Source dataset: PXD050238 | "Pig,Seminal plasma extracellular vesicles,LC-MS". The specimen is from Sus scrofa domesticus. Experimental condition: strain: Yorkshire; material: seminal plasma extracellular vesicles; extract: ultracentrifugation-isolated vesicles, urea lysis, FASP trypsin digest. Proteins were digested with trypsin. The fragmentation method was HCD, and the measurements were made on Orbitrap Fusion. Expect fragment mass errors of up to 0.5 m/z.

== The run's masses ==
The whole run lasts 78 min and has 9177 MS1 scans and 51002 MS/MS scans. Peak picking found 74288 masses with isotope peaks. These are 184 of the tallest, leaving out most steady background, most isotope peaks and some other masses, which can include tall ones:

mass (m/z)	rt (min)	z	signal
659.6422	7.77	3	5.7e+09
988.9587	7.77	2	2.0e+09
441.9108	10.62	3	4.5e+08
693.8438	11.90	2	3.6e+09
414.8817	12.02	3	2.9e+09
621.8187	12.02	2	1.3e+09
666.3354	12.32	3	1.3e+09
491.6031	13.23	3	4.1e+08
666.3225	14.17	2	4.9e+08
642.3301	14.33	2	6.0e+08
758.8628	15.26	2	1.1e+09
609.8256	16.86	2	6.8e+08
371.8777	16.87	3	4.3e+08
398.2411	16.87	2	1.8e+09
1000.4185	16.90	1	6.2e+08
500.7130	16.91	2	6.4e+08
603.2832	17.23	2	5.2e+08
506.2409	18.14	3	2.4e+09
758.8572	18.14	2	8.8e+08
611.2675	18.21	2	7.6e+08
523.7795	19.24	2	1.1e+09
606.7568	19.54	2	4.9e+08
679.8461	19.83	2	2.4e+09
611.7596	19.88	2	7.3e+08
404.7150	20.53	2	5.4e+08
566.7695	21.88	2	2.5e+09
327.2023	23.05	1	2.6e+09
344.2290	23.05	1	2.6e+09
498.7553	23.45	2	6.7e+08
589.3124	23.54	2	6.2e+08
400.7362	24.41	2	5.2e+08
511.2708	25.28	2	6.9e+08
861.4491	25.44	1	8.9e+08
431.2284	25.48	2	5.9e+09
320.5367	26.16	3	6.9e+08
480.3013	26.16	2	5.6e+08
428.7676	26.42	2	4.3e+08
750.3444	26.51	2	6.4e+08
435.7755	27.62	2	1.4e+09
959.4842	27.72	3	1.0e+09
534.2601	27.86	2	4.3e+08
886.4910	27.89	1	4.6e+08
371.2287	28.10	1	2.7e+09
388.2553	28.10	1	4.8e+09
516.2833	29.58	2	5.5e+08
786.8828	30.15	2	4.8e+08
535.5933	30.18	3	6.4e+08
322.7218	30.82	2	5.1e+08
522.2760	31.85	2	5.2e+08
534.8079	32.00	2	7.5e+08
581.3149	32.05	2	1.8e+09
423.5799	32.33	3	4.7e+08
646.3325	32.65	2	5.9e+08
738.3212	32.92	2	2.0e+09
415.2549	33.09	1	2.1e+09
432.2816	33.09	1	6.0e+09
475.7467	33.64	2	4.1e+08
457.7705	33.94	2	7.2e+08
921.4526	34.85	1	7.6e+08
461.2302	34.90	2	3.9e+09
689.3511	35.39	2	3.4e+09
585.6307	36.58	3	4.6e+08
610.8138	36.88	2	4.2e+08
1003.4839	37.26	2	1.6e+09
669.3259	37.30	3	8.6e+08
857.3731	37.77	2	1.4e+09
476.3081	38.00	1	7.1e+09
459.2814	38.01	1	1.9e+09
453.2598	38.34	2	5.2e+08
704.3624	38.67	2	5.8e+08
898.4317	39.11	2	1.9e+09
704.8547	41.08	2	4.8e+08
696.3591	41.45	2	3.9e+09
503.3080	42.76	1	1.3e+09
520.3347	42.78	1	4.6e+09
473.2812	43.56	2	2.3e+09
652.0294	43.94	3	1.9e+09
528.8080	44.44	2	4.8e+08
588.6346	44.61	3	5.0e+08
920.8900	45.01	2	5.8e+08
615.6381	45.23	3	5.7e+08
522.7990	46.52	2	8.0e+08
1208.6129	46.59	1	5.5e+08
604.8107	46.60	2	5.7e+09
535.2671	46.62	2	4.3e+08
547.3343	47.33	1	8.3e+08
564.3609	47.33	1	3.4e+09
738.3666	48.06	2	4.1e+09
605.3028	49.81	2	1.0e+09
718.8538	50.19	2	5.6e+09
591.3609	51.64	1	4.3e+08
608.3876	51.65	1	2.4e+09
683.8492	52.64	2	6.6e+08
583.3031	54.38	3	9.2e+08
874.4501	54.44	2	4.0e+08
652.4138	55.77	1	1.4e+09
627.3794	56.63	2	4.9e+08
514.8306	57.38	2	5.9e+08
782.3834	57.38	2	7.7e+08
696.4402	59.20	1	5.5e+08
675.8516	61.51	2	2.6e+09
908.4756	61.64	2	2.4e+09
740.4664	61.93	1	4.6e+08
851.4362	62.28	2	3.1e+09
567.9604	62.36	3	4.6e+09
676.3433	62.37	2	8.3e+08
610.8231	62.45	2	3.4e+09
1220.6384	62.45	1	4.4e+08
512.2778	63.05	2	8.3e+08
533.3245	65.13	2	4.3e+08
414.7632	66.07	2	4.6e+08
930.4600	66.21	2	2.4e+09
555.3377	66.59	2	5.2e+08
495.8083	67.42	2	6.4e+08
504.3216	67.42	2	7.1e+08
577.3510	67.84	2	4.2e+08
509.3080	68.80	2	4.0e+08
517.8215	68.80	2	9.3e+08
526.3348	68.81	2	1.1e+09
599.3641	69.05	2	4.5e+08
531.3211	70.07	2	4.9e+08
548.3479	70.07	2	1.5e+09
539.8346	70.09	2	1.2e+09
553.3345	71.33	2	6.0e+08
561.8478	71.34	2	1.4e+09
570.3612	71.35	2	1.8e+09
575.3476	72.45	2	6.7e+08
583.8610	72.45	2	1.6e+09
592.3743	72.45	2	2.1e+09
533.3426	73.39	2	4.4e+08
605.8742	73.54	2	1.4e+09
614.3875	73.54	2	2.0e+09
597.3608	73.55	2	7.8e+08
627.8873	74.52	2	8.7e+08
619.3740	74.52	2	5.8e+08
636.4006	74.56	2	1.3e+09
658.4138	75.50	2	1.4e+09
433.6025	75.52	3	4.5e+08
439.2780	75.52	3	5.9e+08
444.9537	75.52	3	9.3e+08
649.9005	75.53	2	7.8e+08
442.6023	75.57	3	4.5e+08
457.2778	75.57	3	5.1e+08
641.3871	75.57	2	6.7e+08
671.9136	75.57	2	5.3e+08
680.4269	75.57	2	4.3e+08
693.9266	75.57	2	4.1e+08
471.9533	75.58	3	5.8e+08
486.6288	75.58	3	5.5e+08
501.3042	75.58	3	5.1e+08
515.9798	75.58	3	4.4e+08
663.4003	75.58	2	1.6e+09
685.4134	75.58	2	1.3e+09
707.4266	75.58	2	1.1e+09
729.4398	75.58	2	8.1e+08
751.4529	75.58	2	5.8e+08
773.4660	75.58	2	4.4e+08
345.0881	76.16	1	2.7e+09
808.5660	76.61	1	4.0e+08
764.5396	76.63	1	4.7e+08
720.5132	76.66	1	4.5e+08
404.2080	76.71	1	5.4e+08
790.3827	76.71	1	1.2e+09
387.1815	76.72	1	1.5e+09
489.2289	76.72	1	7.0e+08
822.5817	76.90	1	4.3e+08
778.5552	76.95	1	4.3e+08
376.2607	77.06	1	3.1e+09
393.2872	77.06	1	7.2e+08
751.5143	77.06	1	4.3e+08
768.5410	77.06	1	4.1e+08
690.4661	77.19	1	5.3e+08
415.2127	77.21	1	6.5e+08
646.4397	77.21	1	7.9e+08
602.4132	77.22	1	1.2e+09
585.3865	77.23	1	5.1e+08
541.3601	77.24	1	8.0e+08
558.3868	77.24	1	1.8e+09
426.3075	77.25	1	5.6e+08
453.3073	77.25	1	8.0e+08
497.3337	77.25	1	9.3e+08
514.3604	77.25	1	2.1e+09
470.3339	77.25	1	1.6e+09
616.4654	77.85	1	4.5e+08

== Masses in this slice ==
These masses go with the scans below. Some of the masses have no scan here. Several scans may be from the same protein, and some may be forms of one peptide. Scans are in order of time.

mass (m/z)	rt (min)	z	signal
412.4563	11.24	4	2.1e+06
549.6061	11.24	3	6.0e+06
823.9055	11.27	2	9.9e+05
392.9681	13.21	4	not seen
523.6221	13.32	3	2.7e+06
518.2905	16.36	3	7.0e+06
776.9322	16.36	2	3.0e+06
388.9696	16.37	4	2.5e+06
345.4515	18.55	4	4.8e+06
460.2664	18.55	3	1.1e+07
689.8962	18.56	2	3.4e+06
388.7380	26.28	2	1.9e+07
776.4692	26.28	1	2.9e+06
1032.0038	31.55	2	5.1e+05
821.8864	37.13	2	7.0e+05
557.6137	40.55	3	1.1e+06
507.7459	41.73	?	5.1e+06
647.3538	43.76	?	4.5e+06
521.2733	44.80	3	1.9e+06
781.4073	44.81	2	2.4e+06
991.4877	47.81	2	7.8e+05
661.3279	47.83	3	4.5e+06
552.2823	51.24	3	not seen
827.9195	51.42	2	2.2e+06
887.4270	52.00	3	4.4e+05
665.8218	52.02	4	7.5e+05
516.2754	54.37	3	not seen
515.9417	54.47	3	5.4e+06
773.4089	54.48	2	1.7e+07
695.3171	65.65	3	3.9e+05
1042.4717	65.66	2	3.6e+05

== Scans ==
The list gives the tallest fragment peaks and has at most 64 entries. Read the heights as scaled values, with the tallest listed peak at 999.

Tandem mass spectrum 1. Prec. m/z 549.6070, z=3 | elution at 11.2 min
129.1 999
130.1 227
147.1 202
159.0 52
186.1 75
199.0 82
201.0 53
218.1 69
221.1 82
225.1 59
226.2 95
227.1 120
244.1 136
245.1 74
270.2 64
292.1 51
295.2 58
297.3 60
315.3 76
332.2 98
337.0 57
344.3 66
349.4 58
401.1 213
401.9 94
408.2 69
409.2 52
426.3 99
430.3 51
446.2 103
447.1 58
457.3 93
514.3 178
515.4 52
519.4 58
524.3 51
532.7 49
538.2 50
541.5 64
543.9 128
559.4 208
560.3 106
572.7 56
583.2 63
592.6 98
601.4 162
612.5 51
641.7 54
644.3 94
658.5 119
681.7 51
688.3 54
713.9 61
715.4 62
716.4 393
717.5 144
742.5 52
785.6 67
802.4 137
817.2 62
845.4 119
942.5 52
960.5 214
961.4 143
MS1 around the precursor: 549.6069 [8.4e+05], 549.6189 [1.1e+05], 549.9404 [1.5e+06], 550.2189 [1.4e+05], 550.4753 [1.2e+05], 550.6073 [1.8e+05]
Likeliest peptide: REDLSDEDKLNNAK, probability 99%
Source protein: Plastin 1 (PLS1, A0A8D1XIS4)
Annotation:
129.1 a1 or y1-H2O
147.1 y1
218.1 y2
315.3 y3-NH3
332.2 y3
401.1 b3
446.2 y4
457.3 y8-H2O^2+
514.3 b4
515.4 b4 13C
543.9 p-H2O^3+
559.4 y5
592.6 b10-H2O^2+
601.4 b5 or b10^2+
658.5 b11^2+
715.4 b12^2+
716.4 b6
717.5 b6 13C
802.4 y7
845.4 b7
960.5 b8
961.4 b8 13C

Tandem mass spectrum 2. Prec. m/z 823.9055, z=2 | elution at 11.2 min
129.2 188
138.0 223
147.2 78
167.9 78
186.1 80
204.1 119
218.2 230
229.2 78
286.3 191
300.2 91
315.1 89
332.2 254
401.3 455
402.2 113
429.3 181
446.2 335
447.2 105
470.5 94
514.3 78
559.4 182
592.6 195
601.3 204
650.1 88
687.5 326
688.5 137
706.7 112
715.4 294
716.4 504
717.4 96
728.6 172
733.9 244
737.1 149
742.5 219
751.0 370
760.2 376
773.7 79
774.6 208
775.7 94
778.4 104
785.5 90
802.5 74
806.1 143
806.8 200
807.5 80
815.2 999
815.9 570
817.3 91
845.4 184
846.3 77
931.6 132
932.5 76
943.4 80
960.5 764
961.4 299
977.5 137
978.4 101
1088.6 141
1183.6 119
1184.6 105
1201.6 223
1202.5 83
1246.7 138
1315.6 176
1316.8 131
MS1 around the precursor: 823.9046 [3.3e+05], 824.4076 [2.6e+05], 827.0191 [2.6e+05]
Same neutral mass as scan 1, in a different charge state and at about the same time. Recurring here: that scan's b8, b12^2+, y1, y2, y3, y4, y5 and y7.
Likeliest peptide: REDLSDEDKLNNAK, probability 99%
Source protein: Plastin 1 (PLS1, A0A8D1XIS4)
Annotation:
129.2 a1 or y1-H2O
147.2 y1
218.2 y2
286.3 b2
332.2 y3
401.3 b3
402.2 b3 13C
429.3 y4-NH3
446.2 y4
447.2 y4 13C
514.3 b4
559.4 y5
601.3 b5
687.5 y6
688.5 y6 13C
715.4 b12^2+
716.4 b6
717.4 b6 13C
737.1 y13-H2O^2+
751.0 b13^2+
785.5 y7-NH3
802.5 y7
815.2 p-H2O^2+
845.4 b7
846.3 b7 13C
931.6 y8
943.4 b8-NH3
960.5 b8
961.4 b8 13C
1088.6 b9
1183.6 b10-H2O
1201.6 b10
1202.5 b10 13C
1246.7 y11
1315.6 b11
1316.8 b11 13C

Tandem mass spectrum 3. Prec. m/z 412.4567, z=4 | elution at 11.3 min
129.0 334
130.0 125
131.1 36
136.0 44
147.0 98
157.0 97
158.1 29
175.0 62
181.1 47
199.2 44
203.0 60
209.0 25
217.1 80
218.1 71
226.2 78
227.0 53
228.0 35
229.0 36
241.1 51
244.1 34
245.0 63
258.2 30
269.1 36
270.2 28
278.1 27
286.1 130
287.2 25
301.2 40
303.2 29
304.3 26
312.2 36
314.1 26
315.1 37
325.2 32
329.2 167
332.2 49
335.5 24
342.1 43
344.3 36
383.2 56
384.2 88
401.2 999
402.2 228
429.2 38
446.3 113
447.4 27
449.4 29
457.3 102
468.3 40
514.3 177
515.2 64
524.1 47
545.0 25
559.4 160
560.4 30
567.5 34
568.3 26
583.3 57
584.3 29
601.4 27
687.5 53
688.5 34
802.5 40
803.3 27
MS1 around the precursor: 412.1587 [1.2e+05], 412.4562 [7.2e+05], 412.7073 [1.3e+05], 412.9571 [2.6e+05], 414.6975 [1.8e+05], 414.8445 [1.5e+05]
Same neutral mass as scan 2, at another charge and at about the same time. The peaks in common include scan 2's b3, b4, y1, y3, y4, y5, y6 and y7.
Likeliest peptide: REDLSDEDKLNNAK, probability 99%
Source protein: Plastin 1 (PLS1, A0A8D1XIS4)
Annotation:
129.0 a1 or y1-H2O
147.0 y1
269.1 b2-NH3
286.1 b2
315.1 y3-NH3
332.2 y3
383.2 b3-H2O
384.2 b3-NH3
401.2 b3
402.2 b3 13C
446.3 y4
447.4 y4 13C
457.3 y8-H2O^2+
514.3 b4
515.2 b4 13C
559.4 y5
560.4 y5 13C
583.3 b5-H2O
687.5 y6
802.5 y7
803.3 y7 13C

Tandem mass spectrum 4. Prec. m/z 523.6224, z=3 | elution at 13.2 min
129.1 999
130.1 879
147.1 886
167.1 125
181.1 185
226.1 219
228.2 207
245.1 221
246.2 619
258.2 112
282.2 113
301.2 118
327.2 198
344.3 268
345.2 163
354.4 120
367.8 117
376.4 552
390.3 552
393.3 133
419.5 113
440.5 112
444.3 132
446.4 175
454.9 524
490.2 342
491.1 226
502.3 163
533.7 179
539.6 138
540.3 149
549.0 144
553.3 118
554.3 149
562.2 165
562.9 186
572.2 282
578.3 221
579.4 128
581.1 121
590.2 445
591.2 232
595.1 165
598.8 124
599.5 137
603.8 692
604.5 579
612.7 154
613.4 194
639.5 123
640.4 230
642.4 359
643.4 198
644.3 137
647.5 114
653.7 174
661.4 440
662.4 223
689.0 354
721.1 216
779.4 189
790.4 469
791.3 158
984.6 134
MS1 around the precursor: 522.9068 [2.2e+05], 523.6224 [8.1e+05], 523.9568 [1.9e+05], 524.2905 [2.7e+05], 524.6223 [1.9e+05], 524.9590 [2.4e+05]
Likeliest peptide: KPM[Oxidation]VLGHEASGTVVK, probability 99%
Source protein: Sorbitol dehydrogenase (A0A480UJV9)
Annotation:
129.1 y1-H2O
147.1 y1
226.1 b2
228.2 y2-H2O
246.2 y2
345.2 y3 or a3
390.3 b7^2+
444.3 a4
446.4 y4
454.9 b8^2+
490.2 b9^2+
533.7 b10^2+
553.3 b11-H2O^2+
562.2 b11^2+
598.8 y12^2+
603.8 b12-H2O^2+
642.4 b6
643.4 b6 13C
661.4 y7
721.1 y14^2+
779.4 b7
790.4 y8
791.3 y8 13C
984.6 y10

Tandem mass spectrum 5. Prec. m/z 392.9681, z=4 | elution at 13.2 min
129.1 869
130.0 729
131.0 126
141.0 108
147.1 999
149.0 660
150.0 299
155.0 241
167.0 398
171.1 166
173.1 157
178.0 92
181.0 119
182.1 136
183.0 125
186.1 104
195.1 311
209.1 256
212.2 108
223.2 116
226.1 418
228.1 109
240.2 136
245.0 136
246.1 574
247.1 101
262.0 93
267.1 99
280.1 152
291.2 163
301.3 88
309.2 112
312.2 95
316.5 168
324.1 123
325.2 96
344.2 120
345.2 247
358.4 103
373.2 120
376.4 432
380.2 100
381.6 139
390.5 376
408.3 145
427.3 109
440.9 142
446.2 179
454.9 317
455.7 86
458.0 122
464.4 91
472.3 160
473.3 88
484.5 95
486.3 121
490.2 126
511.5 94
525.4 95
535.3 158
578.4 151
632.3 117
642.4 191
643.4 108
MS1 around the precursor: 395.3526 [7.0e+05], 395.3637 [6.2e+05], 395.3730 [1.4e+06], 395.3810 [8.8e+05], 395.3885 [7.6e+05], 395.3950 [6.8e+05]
Same neutral mass as scan 4, at another charge and at about the same time. The peaks in common include that scan's b2, b6, b7^2+, b8^2+, b9^2+, y1, y2 and y4.
Likeliest peptide: KPM[Oxidation]VLGHEASGTVVK, probability 99%
Source protein: Sorbitol dehydrogenase (A0A480UJV9)
Annotation:
129.1 y1-H2O
147.1 y1
209.1 b2-NH3
226.1 b2
228.1 y2-H2O
246.1 y2
345.2 y3 or a3
373.2 b3
390.5 b7^2+
446.2 y4
454.9 b8^2+
464.4 y9^2+
490.2 b9^2+
642.4 b6

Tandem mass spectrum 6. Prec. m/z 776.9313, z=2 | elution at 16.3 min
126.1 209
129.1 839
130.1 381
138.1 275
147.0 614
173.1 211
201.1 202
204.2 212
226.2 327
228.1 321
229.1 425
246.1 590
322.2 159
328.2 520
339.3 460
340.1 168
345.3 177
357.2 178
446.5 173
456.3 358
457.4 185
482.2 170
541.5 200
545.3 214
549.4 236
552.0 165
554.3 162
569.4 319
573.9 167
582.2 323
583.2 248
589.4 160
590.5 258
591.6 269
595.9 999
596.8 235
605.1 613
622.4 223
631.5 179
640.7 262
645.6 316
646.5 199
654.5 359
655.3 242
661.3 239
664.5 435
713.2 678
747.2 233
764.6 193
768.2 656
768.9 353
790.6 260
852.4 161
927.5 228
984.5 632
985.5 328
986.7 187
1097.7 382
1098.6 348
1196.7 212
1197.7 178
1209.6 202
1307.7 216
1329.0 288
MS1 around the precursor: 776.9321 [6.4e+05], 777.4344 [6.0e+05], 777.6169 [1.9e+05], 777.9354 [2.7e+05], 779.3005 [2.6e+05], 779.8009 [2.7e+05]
Against scan 5, this peptide measures about 16.00 Da lighter. Recurring here: that scan's b2, y1, y2 and y4. Moved by the same mass: that scan's b3 to 357.2.
Likeliest peptide: KPMVLGHEASGTVVK, probability 99%
Source protein: Sorbitol dehydrogenase (A0A480UJV9)
Annotation:
129.1 y1-H2O
147.0 y1
226.2 b2
228.1 y2-H2O
246.1 y2
339.3 b3-H2O
345.3 y3
357.2 b3
446.5 y4
456.3 b4
541.5 a5
549.4 y11^2+
554.3 b11^2+
569.4 b5
590.5 y6
605.1 b12^2+
654.5 b13^2+
661.3 y7
664.5 y13^2+
713.2 y14^2+
768.2 p-H2O^2+
768.9 p-NH3^2+
790.6 y8
927.5 y9
984.5 y10
985.5 y10 13C
1097.7 y11
1196.7 y12
1197.7 y12 13C
1307.7 b13

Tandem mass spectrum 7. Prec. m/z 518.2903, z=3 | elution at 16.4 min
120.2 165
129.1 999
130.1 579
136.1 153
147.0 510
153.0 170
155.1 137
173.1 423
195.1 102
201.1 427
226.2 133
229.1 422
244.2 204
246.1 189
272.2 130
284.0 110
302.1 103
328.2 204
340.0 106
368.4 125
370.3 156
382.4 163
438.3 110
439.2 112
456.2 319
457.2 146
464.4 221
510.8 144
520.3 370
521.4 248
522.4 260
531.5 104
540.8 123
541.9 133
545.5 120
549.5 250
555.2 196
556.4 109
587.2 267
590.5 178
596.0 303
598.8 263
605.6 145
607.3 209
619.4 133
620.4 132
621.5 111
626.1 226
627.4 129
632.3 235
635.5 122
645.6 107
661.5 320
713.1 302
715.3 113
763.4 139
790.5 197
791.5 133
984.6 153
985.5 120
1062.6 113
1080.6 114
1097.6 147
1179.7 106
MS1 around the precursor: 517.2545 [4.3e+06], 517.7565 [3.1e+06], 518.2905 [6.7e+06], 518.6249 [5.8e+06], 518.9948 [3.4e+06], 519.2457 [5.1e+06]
The same neutral mass as scan 6, at another charge and at about the same time. Shared peaks include scan 6's y1, y2, y7, y8, y10, y11, y11^2+ and y14^2+.
Likeliest peptide: KPMVLGHEASGTVVK, probability 99%
Source protein: Sorbitol dehydrogenase (A0A480UJV9)
Annotation:
129.1 y1-H2O
147.0 y1
173.1 y3^2+
226.2 b2
229.1 b4^2+ or y2-NH3
246.1 y2
328.2 y3-NH3
382.4 b7^2+
439.2 b4-NH3
456.2 b4
464.4 y9^2+
545.5 b11-H2O^2+
549.5 y11^2+
590.5 y6 or y12-NH3^2+
596.0 b12-H2O^2+
598.8 y12^2+
661.5 y7
713.1 y14^2+
763.4 b7
790.5 y8
984.6 y10
985.5 y10 13C
1097.6 y11

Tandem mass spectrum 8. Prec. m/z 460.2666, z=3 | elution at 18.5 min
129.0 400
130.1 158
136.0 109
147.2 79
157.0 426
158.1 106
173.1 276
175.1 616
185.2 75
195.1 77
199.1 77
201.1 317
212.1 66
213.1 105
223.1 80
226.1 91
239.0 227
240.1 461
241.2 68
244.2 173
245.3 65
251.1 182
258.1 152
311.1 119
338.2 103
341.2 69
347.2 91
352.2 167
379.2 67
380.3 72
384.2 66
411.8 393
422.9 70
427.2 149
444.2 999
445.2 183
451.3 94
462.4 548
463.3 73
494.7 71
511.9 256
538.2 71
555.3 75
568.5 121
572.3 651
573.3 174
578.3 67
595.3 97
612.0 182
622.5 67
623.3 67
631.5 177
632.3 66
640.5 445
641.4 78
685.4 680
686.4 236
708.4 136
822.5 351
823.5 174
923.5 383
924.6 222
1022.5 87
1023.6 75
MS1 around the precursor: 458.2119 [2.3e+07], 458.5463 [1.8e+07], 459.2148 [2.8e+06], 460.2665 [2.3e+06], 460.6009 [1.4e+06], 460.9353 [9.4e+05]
Likeliest peptide: VGSLVTHLKPGDR, probability 99%
Source protein: Sorbitol dehydrogenase (A0A480UJV9)
Annotation:
129.0 a2
157.0 b2 or y1-H2O
175.1 y1
226.1 b3-H2O
244.2 b3
347.2 y3
411.8 y7^2+
427.2 y4-NH3 or y12^3+
444.2 y4
445.2 y4 13C
462.4 y8^2+
511.9 y9^2+
555.3 y5-NH3
568.5 y10^2+
572.3 y5
573.3 y5 13C
612.0 y11^2+
631.5 y12-H2O^2+
640.5 y12^2+
685.4 y6
686.4 y6 13C
822.5 y7
823.5 y7 13C
923.5 y8
924.6 y8 13C
1022.5 y9

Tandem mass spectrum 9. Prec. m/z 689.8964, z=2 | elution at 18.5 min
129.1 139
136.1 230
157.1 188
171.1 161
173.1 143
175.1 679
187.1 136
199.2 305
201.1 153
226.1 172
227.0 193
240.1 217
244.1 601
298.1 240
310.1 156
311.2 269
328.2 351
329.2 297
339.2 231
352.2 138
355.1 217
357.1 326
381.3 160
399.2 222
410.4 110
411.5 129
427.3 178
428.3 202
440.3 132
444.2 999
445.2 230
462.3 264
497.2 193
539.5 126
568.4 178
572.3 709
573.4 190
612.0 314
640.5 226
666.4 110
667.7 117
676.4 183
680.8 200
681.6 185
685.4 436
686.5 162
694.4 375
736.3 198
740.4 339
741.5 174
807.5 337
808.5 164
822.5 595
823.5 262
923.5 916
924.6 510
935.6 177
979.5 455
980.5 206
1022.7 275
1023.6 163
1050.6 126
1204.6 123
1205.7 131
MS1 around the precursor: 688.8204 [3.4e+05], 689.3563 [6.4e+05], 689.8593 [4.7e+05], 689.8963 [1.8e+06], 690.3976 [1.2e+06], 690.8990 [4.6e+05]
The same neutral mass as scan 8, at another charge and at about the same time. Recurring here: scan 8's y6, y7, y8, y8^2+, y9, y10^2+, y11^2+ and y12^2+.
Likeliest peptide: VGSLVTHLKPGDR, probability 99%
Source protein: Sorbitol dehydrogenase (A0A480UJV9)
Annotation:
129.1 a2
157.1 b2
175.1 y1
226.1 b3-H2O
244.1 b3
339.2 b4-H2O
357.1 b4
428.3 a5
444.2 y4
445.2 y4 13C
462.3 y8^2+
568.4 y10^2+
572.3 y5
573.4 y5 13C
612.0 y11^2+
640.5 y12^2+
666.4 a7
676.4 b7-H2O
680.8 p-H2O^2+
685.4 y6
686.5 y6 13C
694.4 b7
807.5 b8
808.5 b8 13C
822.5 y7
823.5 y7 13C
923.5 y8
924.6 y8 13C
935.6 b9
1022.7 y9
1023.6 y9 13C
1204.6 b12

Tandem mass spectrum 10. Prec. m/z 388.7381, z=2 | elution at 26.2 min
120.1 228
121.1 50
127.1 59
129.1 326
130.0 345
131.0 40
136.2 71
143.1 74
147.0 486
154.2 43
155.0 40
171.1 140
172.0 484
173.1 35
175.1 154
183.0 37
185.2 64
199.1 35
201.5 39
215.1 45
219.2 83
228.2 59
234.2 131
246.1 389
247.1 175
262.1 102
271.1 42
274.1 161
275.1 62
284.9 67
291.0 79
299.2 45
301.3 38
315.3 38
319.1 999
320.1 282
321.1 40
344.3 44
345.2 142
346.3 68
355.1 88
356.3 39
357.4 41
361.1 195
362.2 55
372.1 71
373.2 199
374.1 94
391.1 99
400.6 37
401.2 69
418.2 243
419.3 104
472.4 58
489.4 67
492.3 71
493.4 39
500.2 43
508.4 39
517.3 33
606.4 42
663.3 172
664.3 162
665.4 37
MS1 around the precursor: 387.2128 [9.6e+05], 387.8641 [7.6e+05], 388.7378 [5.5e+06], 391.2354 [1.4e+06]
Likeliest peptide: IGNFVVK, probability 99%
Source protein: Sorbitol dehydrogenase (A0A480UJV9)
Annotation:
120.1 Imm-F
129.1 y1-H2O
130.0 y1-NH3
143.1 a2
147.0 y1
171.1 b2
246.1 y2
345.2 y3
492.3 y4
606.4 y5
663.3 y6

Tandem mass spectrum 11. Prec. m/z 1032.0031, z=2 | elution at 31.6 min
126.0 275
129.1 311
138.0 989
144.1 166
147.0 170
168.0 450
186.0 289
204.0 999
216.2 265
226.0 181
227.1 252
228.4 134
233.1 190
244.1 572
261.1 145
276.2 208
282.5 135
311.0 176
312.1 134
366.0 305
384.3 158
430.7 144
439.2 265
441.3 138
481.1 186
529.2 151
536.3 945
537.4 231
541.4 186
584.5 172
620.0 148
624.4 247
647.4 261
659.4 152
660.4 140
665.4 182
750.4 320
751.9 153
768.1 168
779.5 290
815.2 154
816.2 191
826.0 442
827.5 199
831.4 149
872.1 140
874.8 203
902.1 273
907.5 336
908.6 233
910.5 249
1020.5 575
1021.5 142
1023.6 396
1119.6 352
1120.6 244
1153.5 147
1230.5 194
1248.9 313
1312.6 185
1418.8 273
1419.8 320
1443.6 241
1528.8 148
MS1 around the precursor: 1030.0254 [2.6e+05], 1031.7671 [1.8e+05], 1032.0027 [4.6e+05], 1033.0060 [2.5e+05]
Likeliest peptide: NETGGGEGIEVLKNEPYEK, probability 99%
Source protein: Phosphatidylinositol transfer protein beta isoform (PITPNB, A0A4X1SG10)
Annotation:
129.1 y1-H2O
147.0 y1
216.2 a2
226.0 b2-H2O
227.1 b2-NH3
244.1 b2
276.2 y2
384.3 b4-H2O
439.2 y3
441.3 b5-H2O
536.3 y4
537.4 y4 13C
647.4 y5-H2O
665.4 y5
779.5 y6
831.4 y15^2+
907.5 y7
908.6 y7 13C
910.5 y17^2+
1020.5 y8
1021.5 y8 13C
1119.6 y9
1120.6 y9 13C
1248.9 y10
1418.8 y12

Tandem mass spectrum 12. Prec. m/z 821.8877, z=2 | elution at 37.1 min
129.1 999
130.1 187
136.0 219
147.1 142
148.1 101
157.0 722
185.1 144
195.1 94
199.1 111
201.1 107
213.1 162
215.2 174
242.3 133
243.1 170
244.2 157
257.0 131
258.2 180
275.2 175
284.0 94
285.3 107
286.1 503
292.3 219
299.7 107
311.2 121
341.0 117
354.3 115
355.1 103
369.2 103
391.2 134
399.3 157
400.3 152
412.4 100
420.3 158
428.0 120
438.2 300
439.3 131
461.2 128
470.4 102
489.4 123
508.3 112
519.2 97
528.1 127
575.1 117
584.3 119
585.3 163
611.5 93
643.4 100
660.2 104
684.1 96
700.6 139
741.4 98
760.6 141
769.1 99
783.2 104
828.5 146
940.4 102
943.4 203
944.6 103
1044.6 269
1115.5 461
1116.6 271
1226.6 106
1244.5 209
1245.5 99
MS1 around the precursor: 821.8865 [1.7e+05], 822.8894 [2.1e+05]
Likeliest peptide: GVELEATDQDFYQK, probability 99%
Source protein: G protein-coupled receptor kinase (GRK6, A0A287AM21)
Annotation:
129.1 a2
136.0 Imm-Y
147.1 y1
157.0 b2
258.2 a3 or y2-NH3
275.2 y2
286.1 b3
399.3 b4
420.3 y3-H2O
438.2 y3
585.3 y4
828.5 y6
943.4 y7 or b9
1044.6 y8
1115.5 y9
1116.6 y9 13C
1226.6 y10-H2O
1244.5 y10
1245.5 y10 13C

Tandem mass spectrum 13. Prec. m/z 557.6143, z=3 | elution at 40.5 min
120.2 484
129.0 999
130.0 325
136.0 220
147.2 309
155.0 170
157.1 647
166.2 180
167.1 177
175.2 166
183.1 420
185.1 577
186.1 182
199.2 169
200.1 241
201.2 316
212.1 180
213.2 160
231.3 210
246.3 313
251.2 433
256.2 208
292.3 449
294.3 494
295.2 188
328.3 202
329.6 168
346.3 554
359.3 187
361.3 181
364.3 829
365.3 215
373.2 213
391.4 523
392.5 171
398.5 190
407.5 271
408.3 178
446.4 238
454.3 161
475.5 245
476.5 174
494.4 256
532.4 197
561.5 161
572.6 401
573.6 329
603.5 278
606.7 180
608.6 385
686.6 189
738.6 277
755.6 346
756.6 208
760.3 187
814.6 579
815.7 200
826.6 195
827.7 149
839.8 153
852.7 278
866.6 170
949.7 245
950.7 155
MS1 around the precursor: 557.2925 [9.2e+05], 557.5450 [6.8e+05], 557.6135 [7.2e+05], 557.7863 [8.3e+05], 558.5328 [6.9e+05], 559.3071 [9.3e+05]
Likeliest peptide: HLLPM[Oxidation]NPNDESLFK, probability 99%
Source protein: Plastin 1 (PLS1, A0A8D1XIS4)
Annotation:
120.2 Imm-F
147.2 y1
183.1 b3^2+
231.3 b4^2+
251.2 b2
294.3 y2
346.3 b3-H2O
364.3 b3
365.3 b3 13C
407.5 y3
475.5 y8^2+
494.4 y4
532.4 y9^2+
608.6 b5
738.6 y6
949.7 y8
950.7 y8 13C

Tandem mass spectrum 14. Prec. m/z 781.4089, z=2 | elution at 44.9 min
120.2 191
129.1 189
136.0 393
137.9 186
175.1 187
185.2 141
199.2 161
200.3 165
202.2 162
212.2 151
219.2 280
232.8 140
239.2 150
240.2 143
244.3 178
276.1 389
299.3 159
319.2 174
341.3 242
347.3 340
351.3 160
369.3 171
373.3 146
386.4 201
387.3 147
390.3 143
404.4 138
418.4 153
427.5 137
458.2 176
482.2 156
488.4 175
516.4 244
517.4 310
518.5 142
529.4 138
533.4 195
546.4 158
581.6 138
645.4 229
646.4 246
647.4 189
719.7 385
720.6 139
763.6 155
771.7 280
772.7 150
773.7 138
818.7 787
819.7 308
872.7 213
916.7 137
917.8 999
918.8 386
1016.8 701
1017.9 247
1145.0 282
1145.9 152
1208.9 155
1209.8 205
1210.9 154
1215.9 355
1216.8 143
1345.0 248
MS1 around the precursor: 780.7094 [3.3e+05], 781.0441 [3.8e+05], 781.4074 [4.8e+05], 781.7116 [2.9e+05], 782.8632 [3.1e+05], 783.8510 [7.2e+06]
Likeliest peptide: AM[Oxidation]GAAQVVVSDLSAAR, probability 99%
Source protein: Sorbitol dehydrogenase (A0A480UJV9)
Annotation:
175.1 y1
219.2 b2
276.1 b3
299.3 y3-H2O
319.2 a4
347.3 b4
386.4 y4-H2O
390.3 a5
404.4 y4
418.4 b5
517.4 y5
529.4 b6-NH3
546.4 b6
645.4 b7
719.7 y7
720.6 y7 13C
818.7 y8
819.7 y8 13C
917.8 y9
918.8 y9 13C
1016.8 y10
1017.9 y10 13C
1145.0 y11
1145.9 y11 13C
1215.9 y12
1216.8 y12 13C

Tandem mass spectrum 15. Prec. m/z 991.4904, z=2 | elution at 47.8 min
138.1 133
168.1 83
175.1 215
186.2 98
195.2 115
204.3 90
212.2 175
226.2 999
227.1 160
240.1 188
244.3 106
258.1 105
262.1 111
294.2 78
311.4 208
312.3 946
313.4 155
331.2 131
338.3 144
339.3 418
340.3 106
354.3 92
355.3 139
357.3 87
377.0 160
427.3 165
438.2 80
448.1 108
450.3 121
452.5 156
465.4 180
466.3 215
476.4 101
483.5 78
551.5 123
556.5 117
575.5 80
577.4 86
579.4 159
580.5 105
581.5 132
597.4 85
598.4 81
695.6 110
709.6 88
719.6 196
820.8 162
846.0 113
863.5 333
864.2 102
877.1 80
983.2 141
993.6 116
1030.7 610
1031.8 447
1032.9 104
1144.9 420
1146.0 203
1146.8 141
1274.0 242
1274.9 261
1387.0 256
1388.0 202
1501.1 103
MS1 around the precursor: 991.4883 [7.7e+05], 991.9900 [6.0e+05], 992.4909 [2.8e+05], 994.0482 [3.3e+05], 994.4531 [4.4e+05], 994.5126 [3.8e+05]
Likeliest peptide: QEPQILENPLTYEDHR, probability 99%
Source protein: Aquaporin-3 (AQP7, A0A8D0NZ66)
Annotation:
294.2 y2-H2O
312.3 y2
338.3 b3-NH3
355.3 b3
427.3 y3
465.4 b4-H2O
466.3 b4-NH3
483.5 b4
556.5 y4
579.4 b5-NH3
709.6 b6
719.6 y5
820.8 y6 or b7-H2O
1030.7 y8
1031.8 y8 13C
1144.9 y9
1146.0 y9 13C
1274.0 y10
1387.0 y11
1388.0 y11 13C

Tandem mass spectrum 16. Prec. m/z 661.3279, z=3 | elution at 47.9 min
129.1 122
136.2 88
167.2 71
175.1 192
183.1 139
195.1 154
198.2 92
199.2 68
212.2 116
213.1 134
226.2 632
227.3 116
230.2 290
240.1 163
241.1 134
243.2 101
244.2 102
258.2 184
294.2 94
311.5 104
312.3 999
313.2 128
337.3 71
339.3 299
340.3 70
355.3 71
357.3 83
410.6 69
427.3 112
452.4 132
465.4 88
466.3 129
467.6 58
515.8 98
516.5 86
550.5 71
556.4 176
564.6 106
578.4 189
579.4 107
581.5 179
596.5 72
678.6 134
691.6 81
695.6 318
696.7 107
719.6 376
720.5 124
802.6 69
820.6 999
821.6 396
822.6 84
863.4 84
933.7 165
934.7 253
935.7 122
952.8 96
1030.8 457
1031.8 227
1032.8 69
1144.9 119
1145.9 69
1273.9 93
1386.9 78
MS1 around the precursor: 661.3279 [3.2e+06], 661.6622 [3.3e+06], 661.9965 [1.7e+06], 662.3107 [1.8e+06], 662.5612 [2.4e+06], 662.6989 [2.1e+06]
Same neutral mass as scan 15, in a different charge state and at about the same time. Recurring here: scan 15's b3, y2, y3, y4, y5, y8, y10 and y11.
Likeliest peptide: QEPQILENPLTYEDHR, probability 99%
Source protein: Aquaporin-3 (AQP7, A0A8D0NZ66)
Annotation:
136.2 Imm-Y
175.1 y1
230.2 a2
258.2 b2
312.3 y2
337.3 b3-H2O
355.3 b3
427.3 y3
465.4 b4-H2O
466.3 b4-NH3
515.8 y8^2+
556.4 y4
578.4 b5-H2O
596.5 b5
691.6 b6-H2O
719.6 y5
720.5 y5 13C
802.6 y6-H2O
820.6 y6
821.6 y6 13C
863.4 y14^2+
933.7 y7
934.7 b8-H2O
935.7 b8-H2O 13C
952.8 b8
1030.8 y8
1031.8 y8 13C
1144.9 y9 or b10-H2O
1273.9 y10
1386.9 y11

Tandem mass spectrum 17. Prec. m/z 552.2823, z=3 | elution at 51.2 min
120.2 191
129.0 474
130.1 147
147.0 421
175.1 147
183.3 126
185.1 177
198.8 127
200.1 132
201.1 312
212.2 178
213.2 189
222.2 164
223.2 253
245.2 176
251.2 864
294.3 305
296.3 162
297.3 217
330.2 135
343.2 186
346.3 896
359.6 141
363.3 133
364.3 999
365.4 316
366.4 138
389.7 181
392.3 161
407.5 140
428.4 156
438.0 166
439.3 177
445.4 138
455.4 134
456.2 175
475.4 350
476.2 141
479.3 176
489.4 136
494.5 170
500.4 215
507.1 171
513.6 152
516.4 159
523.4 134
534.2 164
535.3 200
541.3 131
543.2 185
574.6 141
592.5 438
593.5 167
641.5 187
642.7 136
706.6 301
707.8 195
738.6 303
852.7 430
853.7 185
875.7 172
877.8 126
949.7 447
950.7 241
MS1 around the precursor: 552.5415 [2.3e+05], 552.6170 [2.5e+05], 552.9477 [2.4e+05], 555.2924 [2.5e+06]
Relative to scan 13, the neutral mass is about 16.00 Da lighter. Recurring here: that scan's b3, y1, y2, y3, y4, y6, y8 and y8^2+. Shifted by that mass: scan 13's b5 to 592.5.
Likeliest peptide: HLLPMNPNDESLFK, probability 99%
Source protein: Plastin 1 (PLS1, A0A8D1XIS4)
Annotation:
120.2 Imm-F
147.0 y1
251.2 b2
294.3 y2
346.3 b3-H2O
364.3 b3
365.4 b3 13C
407.5 y3
475.4 y8^2+
494.5 y4
574.6 b5-H2O
592.5 b5
593.5 b5 13C
706.6 b6
738.6 y6
852.7 y7
853.7 y7 13C
949.7 y8
950.7 y8 13C

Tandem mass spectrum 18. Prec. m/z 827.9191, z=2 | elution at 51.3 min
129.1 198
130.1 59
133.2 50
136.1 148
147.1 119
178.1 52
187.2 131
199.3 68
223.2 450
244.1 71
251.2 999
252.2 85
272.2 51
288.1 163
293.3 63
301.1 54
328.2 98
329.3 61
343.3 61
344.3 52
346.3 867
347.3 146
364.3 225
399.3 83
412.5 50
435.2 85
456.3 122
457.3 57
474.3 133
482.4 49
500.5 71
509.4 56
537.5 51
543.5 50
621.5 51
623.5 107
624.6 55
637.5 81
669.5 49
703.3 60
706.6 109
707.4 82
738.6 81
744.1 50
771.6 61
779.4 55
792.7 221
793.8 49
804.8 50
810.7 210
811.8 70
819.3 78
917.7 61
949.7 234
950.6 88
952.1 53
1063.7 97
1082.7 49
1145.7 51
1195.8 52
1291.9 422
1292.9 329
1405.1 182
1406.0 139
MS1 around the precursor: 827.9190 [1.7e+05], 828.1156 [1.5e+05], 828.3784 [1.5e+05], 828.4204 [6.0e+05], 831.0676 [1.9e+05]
Same neutral mass as scan 17, at another charge and at about the same time. The peaks in common include scan 17's b2, b3, b6, y1, y6 and y8.
Likeliest peptide: HLLPMNPNDESLFK, probability 99%
Source protein: Plastin 1 (PLS1, A0A8D1XIS4)
Annotation:
147.1 y1
223.2 a2
251.2 b2
346.3 b3-H2O
364.3 b3
623.5 y5
624.6 y5 13C
637.5 y11-H2O^2+
703.3 y12^2+
706.6 b6
738.6 y6
819.3 p-H2O^2+
917.7 b8
949.7 y8
950.6 y8 13C
1063.7 y9
1291.9 y11
1292.9 y11 13C
1405.1 y12
1406.0 y12 13C

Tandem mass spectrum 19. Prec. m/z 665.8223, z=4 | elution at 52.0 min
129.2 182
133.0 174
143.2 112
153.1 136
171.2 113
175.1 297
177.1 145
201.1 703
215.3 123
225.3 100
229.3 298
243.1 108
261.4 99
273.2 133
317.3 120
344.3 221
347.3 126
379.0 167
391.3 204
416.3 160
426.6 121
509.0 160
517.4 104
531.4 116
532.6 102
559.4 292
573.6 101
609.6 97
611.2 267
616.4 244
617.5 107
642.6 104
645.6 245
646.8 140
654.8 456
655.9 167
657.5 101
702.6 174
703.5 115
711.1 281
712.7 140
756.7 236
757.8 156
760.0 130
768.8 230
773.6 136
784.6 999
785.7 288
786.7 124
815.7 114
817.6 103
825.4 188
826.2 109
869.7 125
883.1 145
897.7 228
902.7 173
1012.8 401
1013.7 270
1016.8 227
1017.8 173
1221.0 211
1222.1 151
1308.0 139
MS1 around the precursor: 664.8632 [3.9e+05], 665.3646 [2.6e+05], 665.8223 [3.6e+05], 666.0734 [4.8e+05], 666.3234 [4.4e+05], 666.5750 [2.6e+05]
Likeliest peptide: GDRDDGPAIDIDLSGFNEQNDLKR, probability 99%
Source protein: Plastin 1 (PLS1, A0A8D1XIS4)
Annotation:
509.0 y8^2+
531.4 a5 or y4
559.4 b5
611.2 y10^2+
616.4 b6
617.5 b6 13C
645.6 y5
654.8 y11^2+
711.1 y12^2+
768.8 y13^2+
773.6 y6
784.6 b8
785.7 b8 13C
825.4 y14^2+
897.7 b9
902.7 y7
1012.8 b10
1013.7 b10 13C
1016.8 y8
1017.8 y8 13C
1221.0 y10
1222.1 y10 13C
1308.0 y11

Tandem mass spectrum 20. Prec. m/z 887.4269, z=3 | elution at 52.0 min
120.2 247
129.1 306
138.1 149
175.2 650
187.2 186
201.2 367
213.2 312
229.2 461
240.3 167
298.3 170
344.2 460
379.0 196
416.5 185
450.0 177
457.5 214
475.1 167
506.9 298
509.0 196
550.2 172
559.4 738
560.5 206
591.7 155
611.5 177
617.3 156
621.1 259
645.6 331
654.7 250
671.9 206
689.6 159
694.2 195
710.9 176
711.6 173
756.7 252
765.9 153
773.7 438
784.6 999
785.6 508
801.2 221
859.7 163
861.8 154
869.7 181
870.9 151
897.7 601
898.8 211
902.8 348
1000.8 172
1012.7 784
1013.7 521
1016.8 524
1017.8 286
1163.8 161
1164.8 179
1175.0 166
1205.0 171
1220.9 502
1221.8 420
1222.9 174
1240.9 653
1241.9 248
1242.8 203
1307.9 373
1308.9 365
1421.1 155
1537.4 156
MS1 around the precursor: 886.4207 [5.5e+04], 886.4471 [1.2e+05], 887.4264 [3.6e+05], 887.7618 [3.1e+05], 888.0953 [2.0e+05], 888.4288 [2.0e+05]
The same neutral mass as scan 19, at another charge and at about the same time. The peaks in common include that scan's y5, y6, y7, y8, y8^2+, y10, y11 and y11^2+.
Likeliest peptide: GDRDDGPAIDIDLSGFNEQNDLKR, probability 99%
Source protein: Plastin 1 (PLS1, A0A8D1XIS4)
Annotation:
120.2 Imm-F
175.2 y1
416.5 y3
506.9 b10^2+ or y13-H2O^3+
509.0 y8^2+
559.4 b5
560.5 b5 13C
621.1 b12^2+
645.6 y5
654.7 y11^2+
756.7 y6-NH3 or a8
773.7 y6
784.6 b8
785.6 b8 13C
869.7 a9
897.7 b9
898.8 b9 13C
902.8 y7
1012.7 b10
1013.7 b10 13C
1016.8 y8
1017.8 y8 13C
1163.8 y9
1220.9 y10
1221.8 y10 13C
1240.9 b12
1241.9 b12 13C
1307.9 y11
1308.9 y11 13C
1421.1 y12

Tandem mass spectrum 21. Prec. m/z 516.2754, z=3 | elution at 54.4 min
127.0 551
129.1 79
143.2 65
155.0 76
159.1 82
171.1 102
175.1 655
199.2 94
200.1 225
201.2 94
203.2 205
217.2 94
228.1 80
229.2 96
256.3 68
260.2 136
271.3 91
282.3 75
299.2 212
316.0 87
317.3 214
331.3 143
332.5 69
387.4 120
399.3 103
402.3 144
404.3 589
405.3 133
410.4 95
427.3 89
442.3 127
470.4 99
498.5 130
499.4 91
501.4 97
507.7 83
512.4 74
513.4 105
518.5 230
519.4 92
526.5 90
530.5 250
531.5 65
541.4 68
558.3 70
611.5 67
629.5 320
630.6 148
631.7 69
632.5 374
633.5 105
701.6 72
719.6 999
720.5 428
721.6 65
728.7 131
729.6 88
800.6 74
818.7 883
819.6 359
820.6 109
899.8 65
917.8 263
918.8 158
Likeliest peptide: AMGAAQVVVSDLSAAR as its M+1 isotope, probability 99%
Source protein: Sorbitol dehydrogenase (A0A480UJV9)
Annotation:
175.1 y1
203.2 b2
229.2 y2-NH3
260.2 b3
317.3 y3
331.3 b4
387.4 y4-NH3
402.3 b5
404.3 y4
405.3 y4 13C
512.4 b6-H2O
513.4 b6-NH3
530.5 b6
531.5 b6 13C
611.5 b7-H2O
629.5 b7
630.6 b7 13C
632.5 y6
633.5 y6 13C
701.6 y7-H2O
719.6 y7
720.5 y7 13C
728.7 b8
800.6 y8-H2O
818.7 y8
819.6 y8 13C
917.8 y9
918.8 y9 13C

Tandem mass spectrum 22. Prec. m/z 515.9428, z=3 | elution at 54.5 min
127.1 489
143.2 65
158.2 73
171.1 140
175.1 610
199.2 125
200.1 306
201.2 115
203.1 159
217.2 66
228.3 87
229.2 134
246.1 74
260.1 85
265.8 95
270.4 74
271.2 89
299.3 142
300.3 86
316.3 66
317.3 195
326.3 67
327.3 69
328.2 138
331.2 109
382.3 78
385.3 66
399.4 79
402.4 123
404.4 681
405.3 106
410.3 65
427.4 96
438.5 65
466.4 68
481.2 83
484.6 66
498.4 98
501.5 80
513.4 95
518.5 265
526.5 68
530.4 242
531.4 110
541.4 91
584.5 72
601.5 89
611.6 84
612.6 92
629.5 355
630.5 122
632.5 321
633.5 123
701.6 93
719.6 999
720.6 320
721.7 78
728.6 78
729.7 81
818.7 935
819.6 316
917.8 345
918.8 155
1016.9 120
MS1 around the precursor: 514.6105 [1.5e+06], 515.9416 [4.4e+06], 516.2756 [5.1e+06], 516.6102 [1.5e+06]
Relative to scan 14, the neutral mass is about 16.00 Da lighter. Shared peaks include scan 14's y4, y7, y8, y9 and y10. Moved by the same mass: that scan's b3 to 260.1, b4 to 331.2, b5 to 402.4, b6 to 530.4, b7 to 629.5.
Likeliest peptide: AMGAAQVVVSDLSAAR, probability 99%
Source protein: Sorbitol dehydrogenase (A0A480UJV9)
Annotation:
158.2 y1-NH3
175.1 y1 or a2
228.3 y2-H2O
260.1 b3
299.3 y3-H2O
317.3 y3
331.2 b4
402.4 b5
404.4 y4
405.3 y4 13C
513.4 b6-NH3
530.4 b6
531.4 b6 13C
601.5 a7
611.6 b7-H2O
629.5 b7
630.5 b7 13C
632.5 y6
633.5 y6 13C
701.6 y7-H2O
719.6 y7
720.6 y7 13C
728.6 b8
818.7 y8
819.6 y8 13C
917.8 y9
918.8 y9 13C
1016.9 y10

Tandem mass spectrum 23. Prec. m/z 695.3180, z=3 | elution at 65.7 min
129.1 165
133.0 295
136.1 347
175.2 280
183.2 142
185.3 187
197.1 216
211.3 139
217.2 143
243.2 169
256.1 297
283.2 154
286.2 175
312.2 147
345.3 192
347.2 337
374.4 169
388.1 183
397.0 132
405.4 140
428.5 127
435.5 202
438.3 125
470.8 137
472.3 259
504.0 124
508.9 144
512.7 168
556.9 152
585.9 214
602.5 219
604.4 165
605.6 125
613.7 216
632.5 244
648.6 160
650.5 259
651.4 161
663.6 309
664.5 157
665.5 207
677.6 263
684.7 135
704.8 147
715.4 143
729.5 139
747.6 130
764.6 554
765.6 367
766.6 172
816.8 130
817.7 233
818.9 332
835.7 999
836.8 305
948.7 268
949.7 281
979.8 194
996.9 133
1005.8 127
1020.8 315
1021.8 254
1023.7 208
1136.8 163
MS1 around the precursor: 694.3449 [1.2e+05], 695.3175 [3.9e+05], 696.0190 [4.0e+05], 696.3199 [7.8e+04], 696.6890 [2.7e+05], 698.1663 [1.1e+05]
Likeliest peptide: WC[Carbamidomethyl]SN[Deamidated]TPFELIATEETER, probability 90%
Source protein: Maturin (MTURN, A0A4X1TA77)
Annotation:
175.2 y1
347.2 b2
405.4 y3
512.7 b8^2+
632.5 b5-H2O
650.5 b5
663.6 y5
664.5 y5 13C
729.5 b6-H2O
747.6 b6 or y6-NH3
764.6 y6
835.7 y7
836.8 y7 13C
948.7 y8
949.7 y16^2+
1023.7 b8
1136.8 b9

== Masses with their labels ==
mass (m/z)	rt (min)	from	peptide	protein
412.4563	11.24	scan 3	REDLSDEDKLNNAK	PLS1
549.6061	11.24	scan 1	REDLSDEDKLNNAK	PLS1
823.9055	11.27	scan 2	REDLSDEDKLNNAK	PLS1
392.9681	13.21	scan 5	KPM[Oxidation]VLGHEASGTVVK	Sorbitol dehydrogenase (A0A480UJV9)
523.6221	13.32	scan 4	KPM[Oxidation]VLGHEASGTVVK	Sorbitol dehydrogenase (A0A480UJV9)
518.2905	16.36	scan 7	KPMVLGHEASGTVVK	Sorbitol dehydrogenase (A0A480UJV9)
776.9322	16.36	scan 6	KPMVLGHEASGTVVK	Sorbitol dehydrogenase (A0A480UJV9)
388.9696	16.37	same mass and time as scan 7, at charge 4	KPMVLGHEASGTVVK	Sorbitol dehydrogenase (A0A480UJV9)
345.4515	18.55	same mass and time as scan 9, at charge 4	VGSLVTHLKPGDR	Sorbitol dehydrogenase (A0A480UJV9)
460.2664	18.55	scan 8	VGSLVTHLKPGDR	Sorbitol dehydrogenase (A0A480UJV9)
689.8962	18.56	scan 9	VGSLVTHLKPGDR	Sorbitol dehydrogenase (A0A480UJV9)
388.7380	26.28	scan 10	IGNFVVK	Sorbitol dehydrogenase (A0A480UJV9)
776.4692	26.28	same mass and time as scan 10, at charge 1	IGNFVVK	Sorbitol dehydrogenase (A0A480UJV9)
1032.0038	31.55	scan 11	NETGGGEGIEVLKNEPYEK	PITPNB
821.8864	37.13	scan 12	GVELEATDQDFYQK	GRK6
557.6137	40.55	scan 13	HLLPM[Oxidation]NPNDESLFK	PLS1
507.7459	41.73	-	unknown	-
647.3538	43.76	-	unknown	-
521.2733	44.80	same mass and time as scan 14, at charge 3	AM[Oxidation]GAAQVVVSDLSAAR	Sorbitol dehydrogenase (A0A480UJV9)
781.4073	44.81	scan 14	AM[Oxidation]GAAQVVVSDLSAAR	Sorbitol dehydrogenase (A0A480UJV9)
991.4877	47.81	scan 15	QEPQILENPLTYEDHR	AQP7
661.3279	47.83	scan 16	QEPQILENPLTYEDHR	AQP7
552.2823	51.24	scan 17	HLLPMNPNDESLFK	PLS1
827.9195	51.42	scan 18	HLLPMNPNDESLFK	PLS1
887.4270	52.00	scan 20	GDRDDGPAIDIDLSGFNEQNDLKR	PLS1
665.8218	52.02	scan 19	GDRDDGPAIDIDLSGFNEQNDLKR	PLS1
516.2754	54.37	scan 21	AMGAAQVVVSDLSAAR as its M+1 isotope	Sorbitol dehydrogenase (A0A480UJV9)
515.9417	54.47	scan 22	AMGAAQVVVSDLSAAR	Sorbitol dehydrogenase (A0A480UJV9)
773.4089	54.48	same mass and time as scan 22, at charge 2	AMGAAQVVVSDLSAAR	Sorbitol dehydrogenase (A0A480UJV9)
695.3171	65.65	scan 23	WC[Carbamidomethyl]SN[Deamidated]TPFELIATEETER	MTURN
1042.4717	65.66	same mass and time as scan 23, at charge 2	WC[Carbamidomethyl]SN[Deamidated]TPFELIATEETER	MTURN

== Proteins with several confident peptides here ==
- Scans 1, 2, 3, 13, 17, 18, 19 and 20: 3 peptides of Plastin 1 (PLS1, A0A8D1XIS4). These scans cover residues 144-157, 312-335 and 580-593 of its 637 residues.
- Scans 4, 5, 6, 7, 8, 9, 10, 14, 21 and 22: 4 peptides of Sorbitol dehydrogenase (A0A480UJV9). These scans cover residues 56-90 and 193-208 of its 356 residues.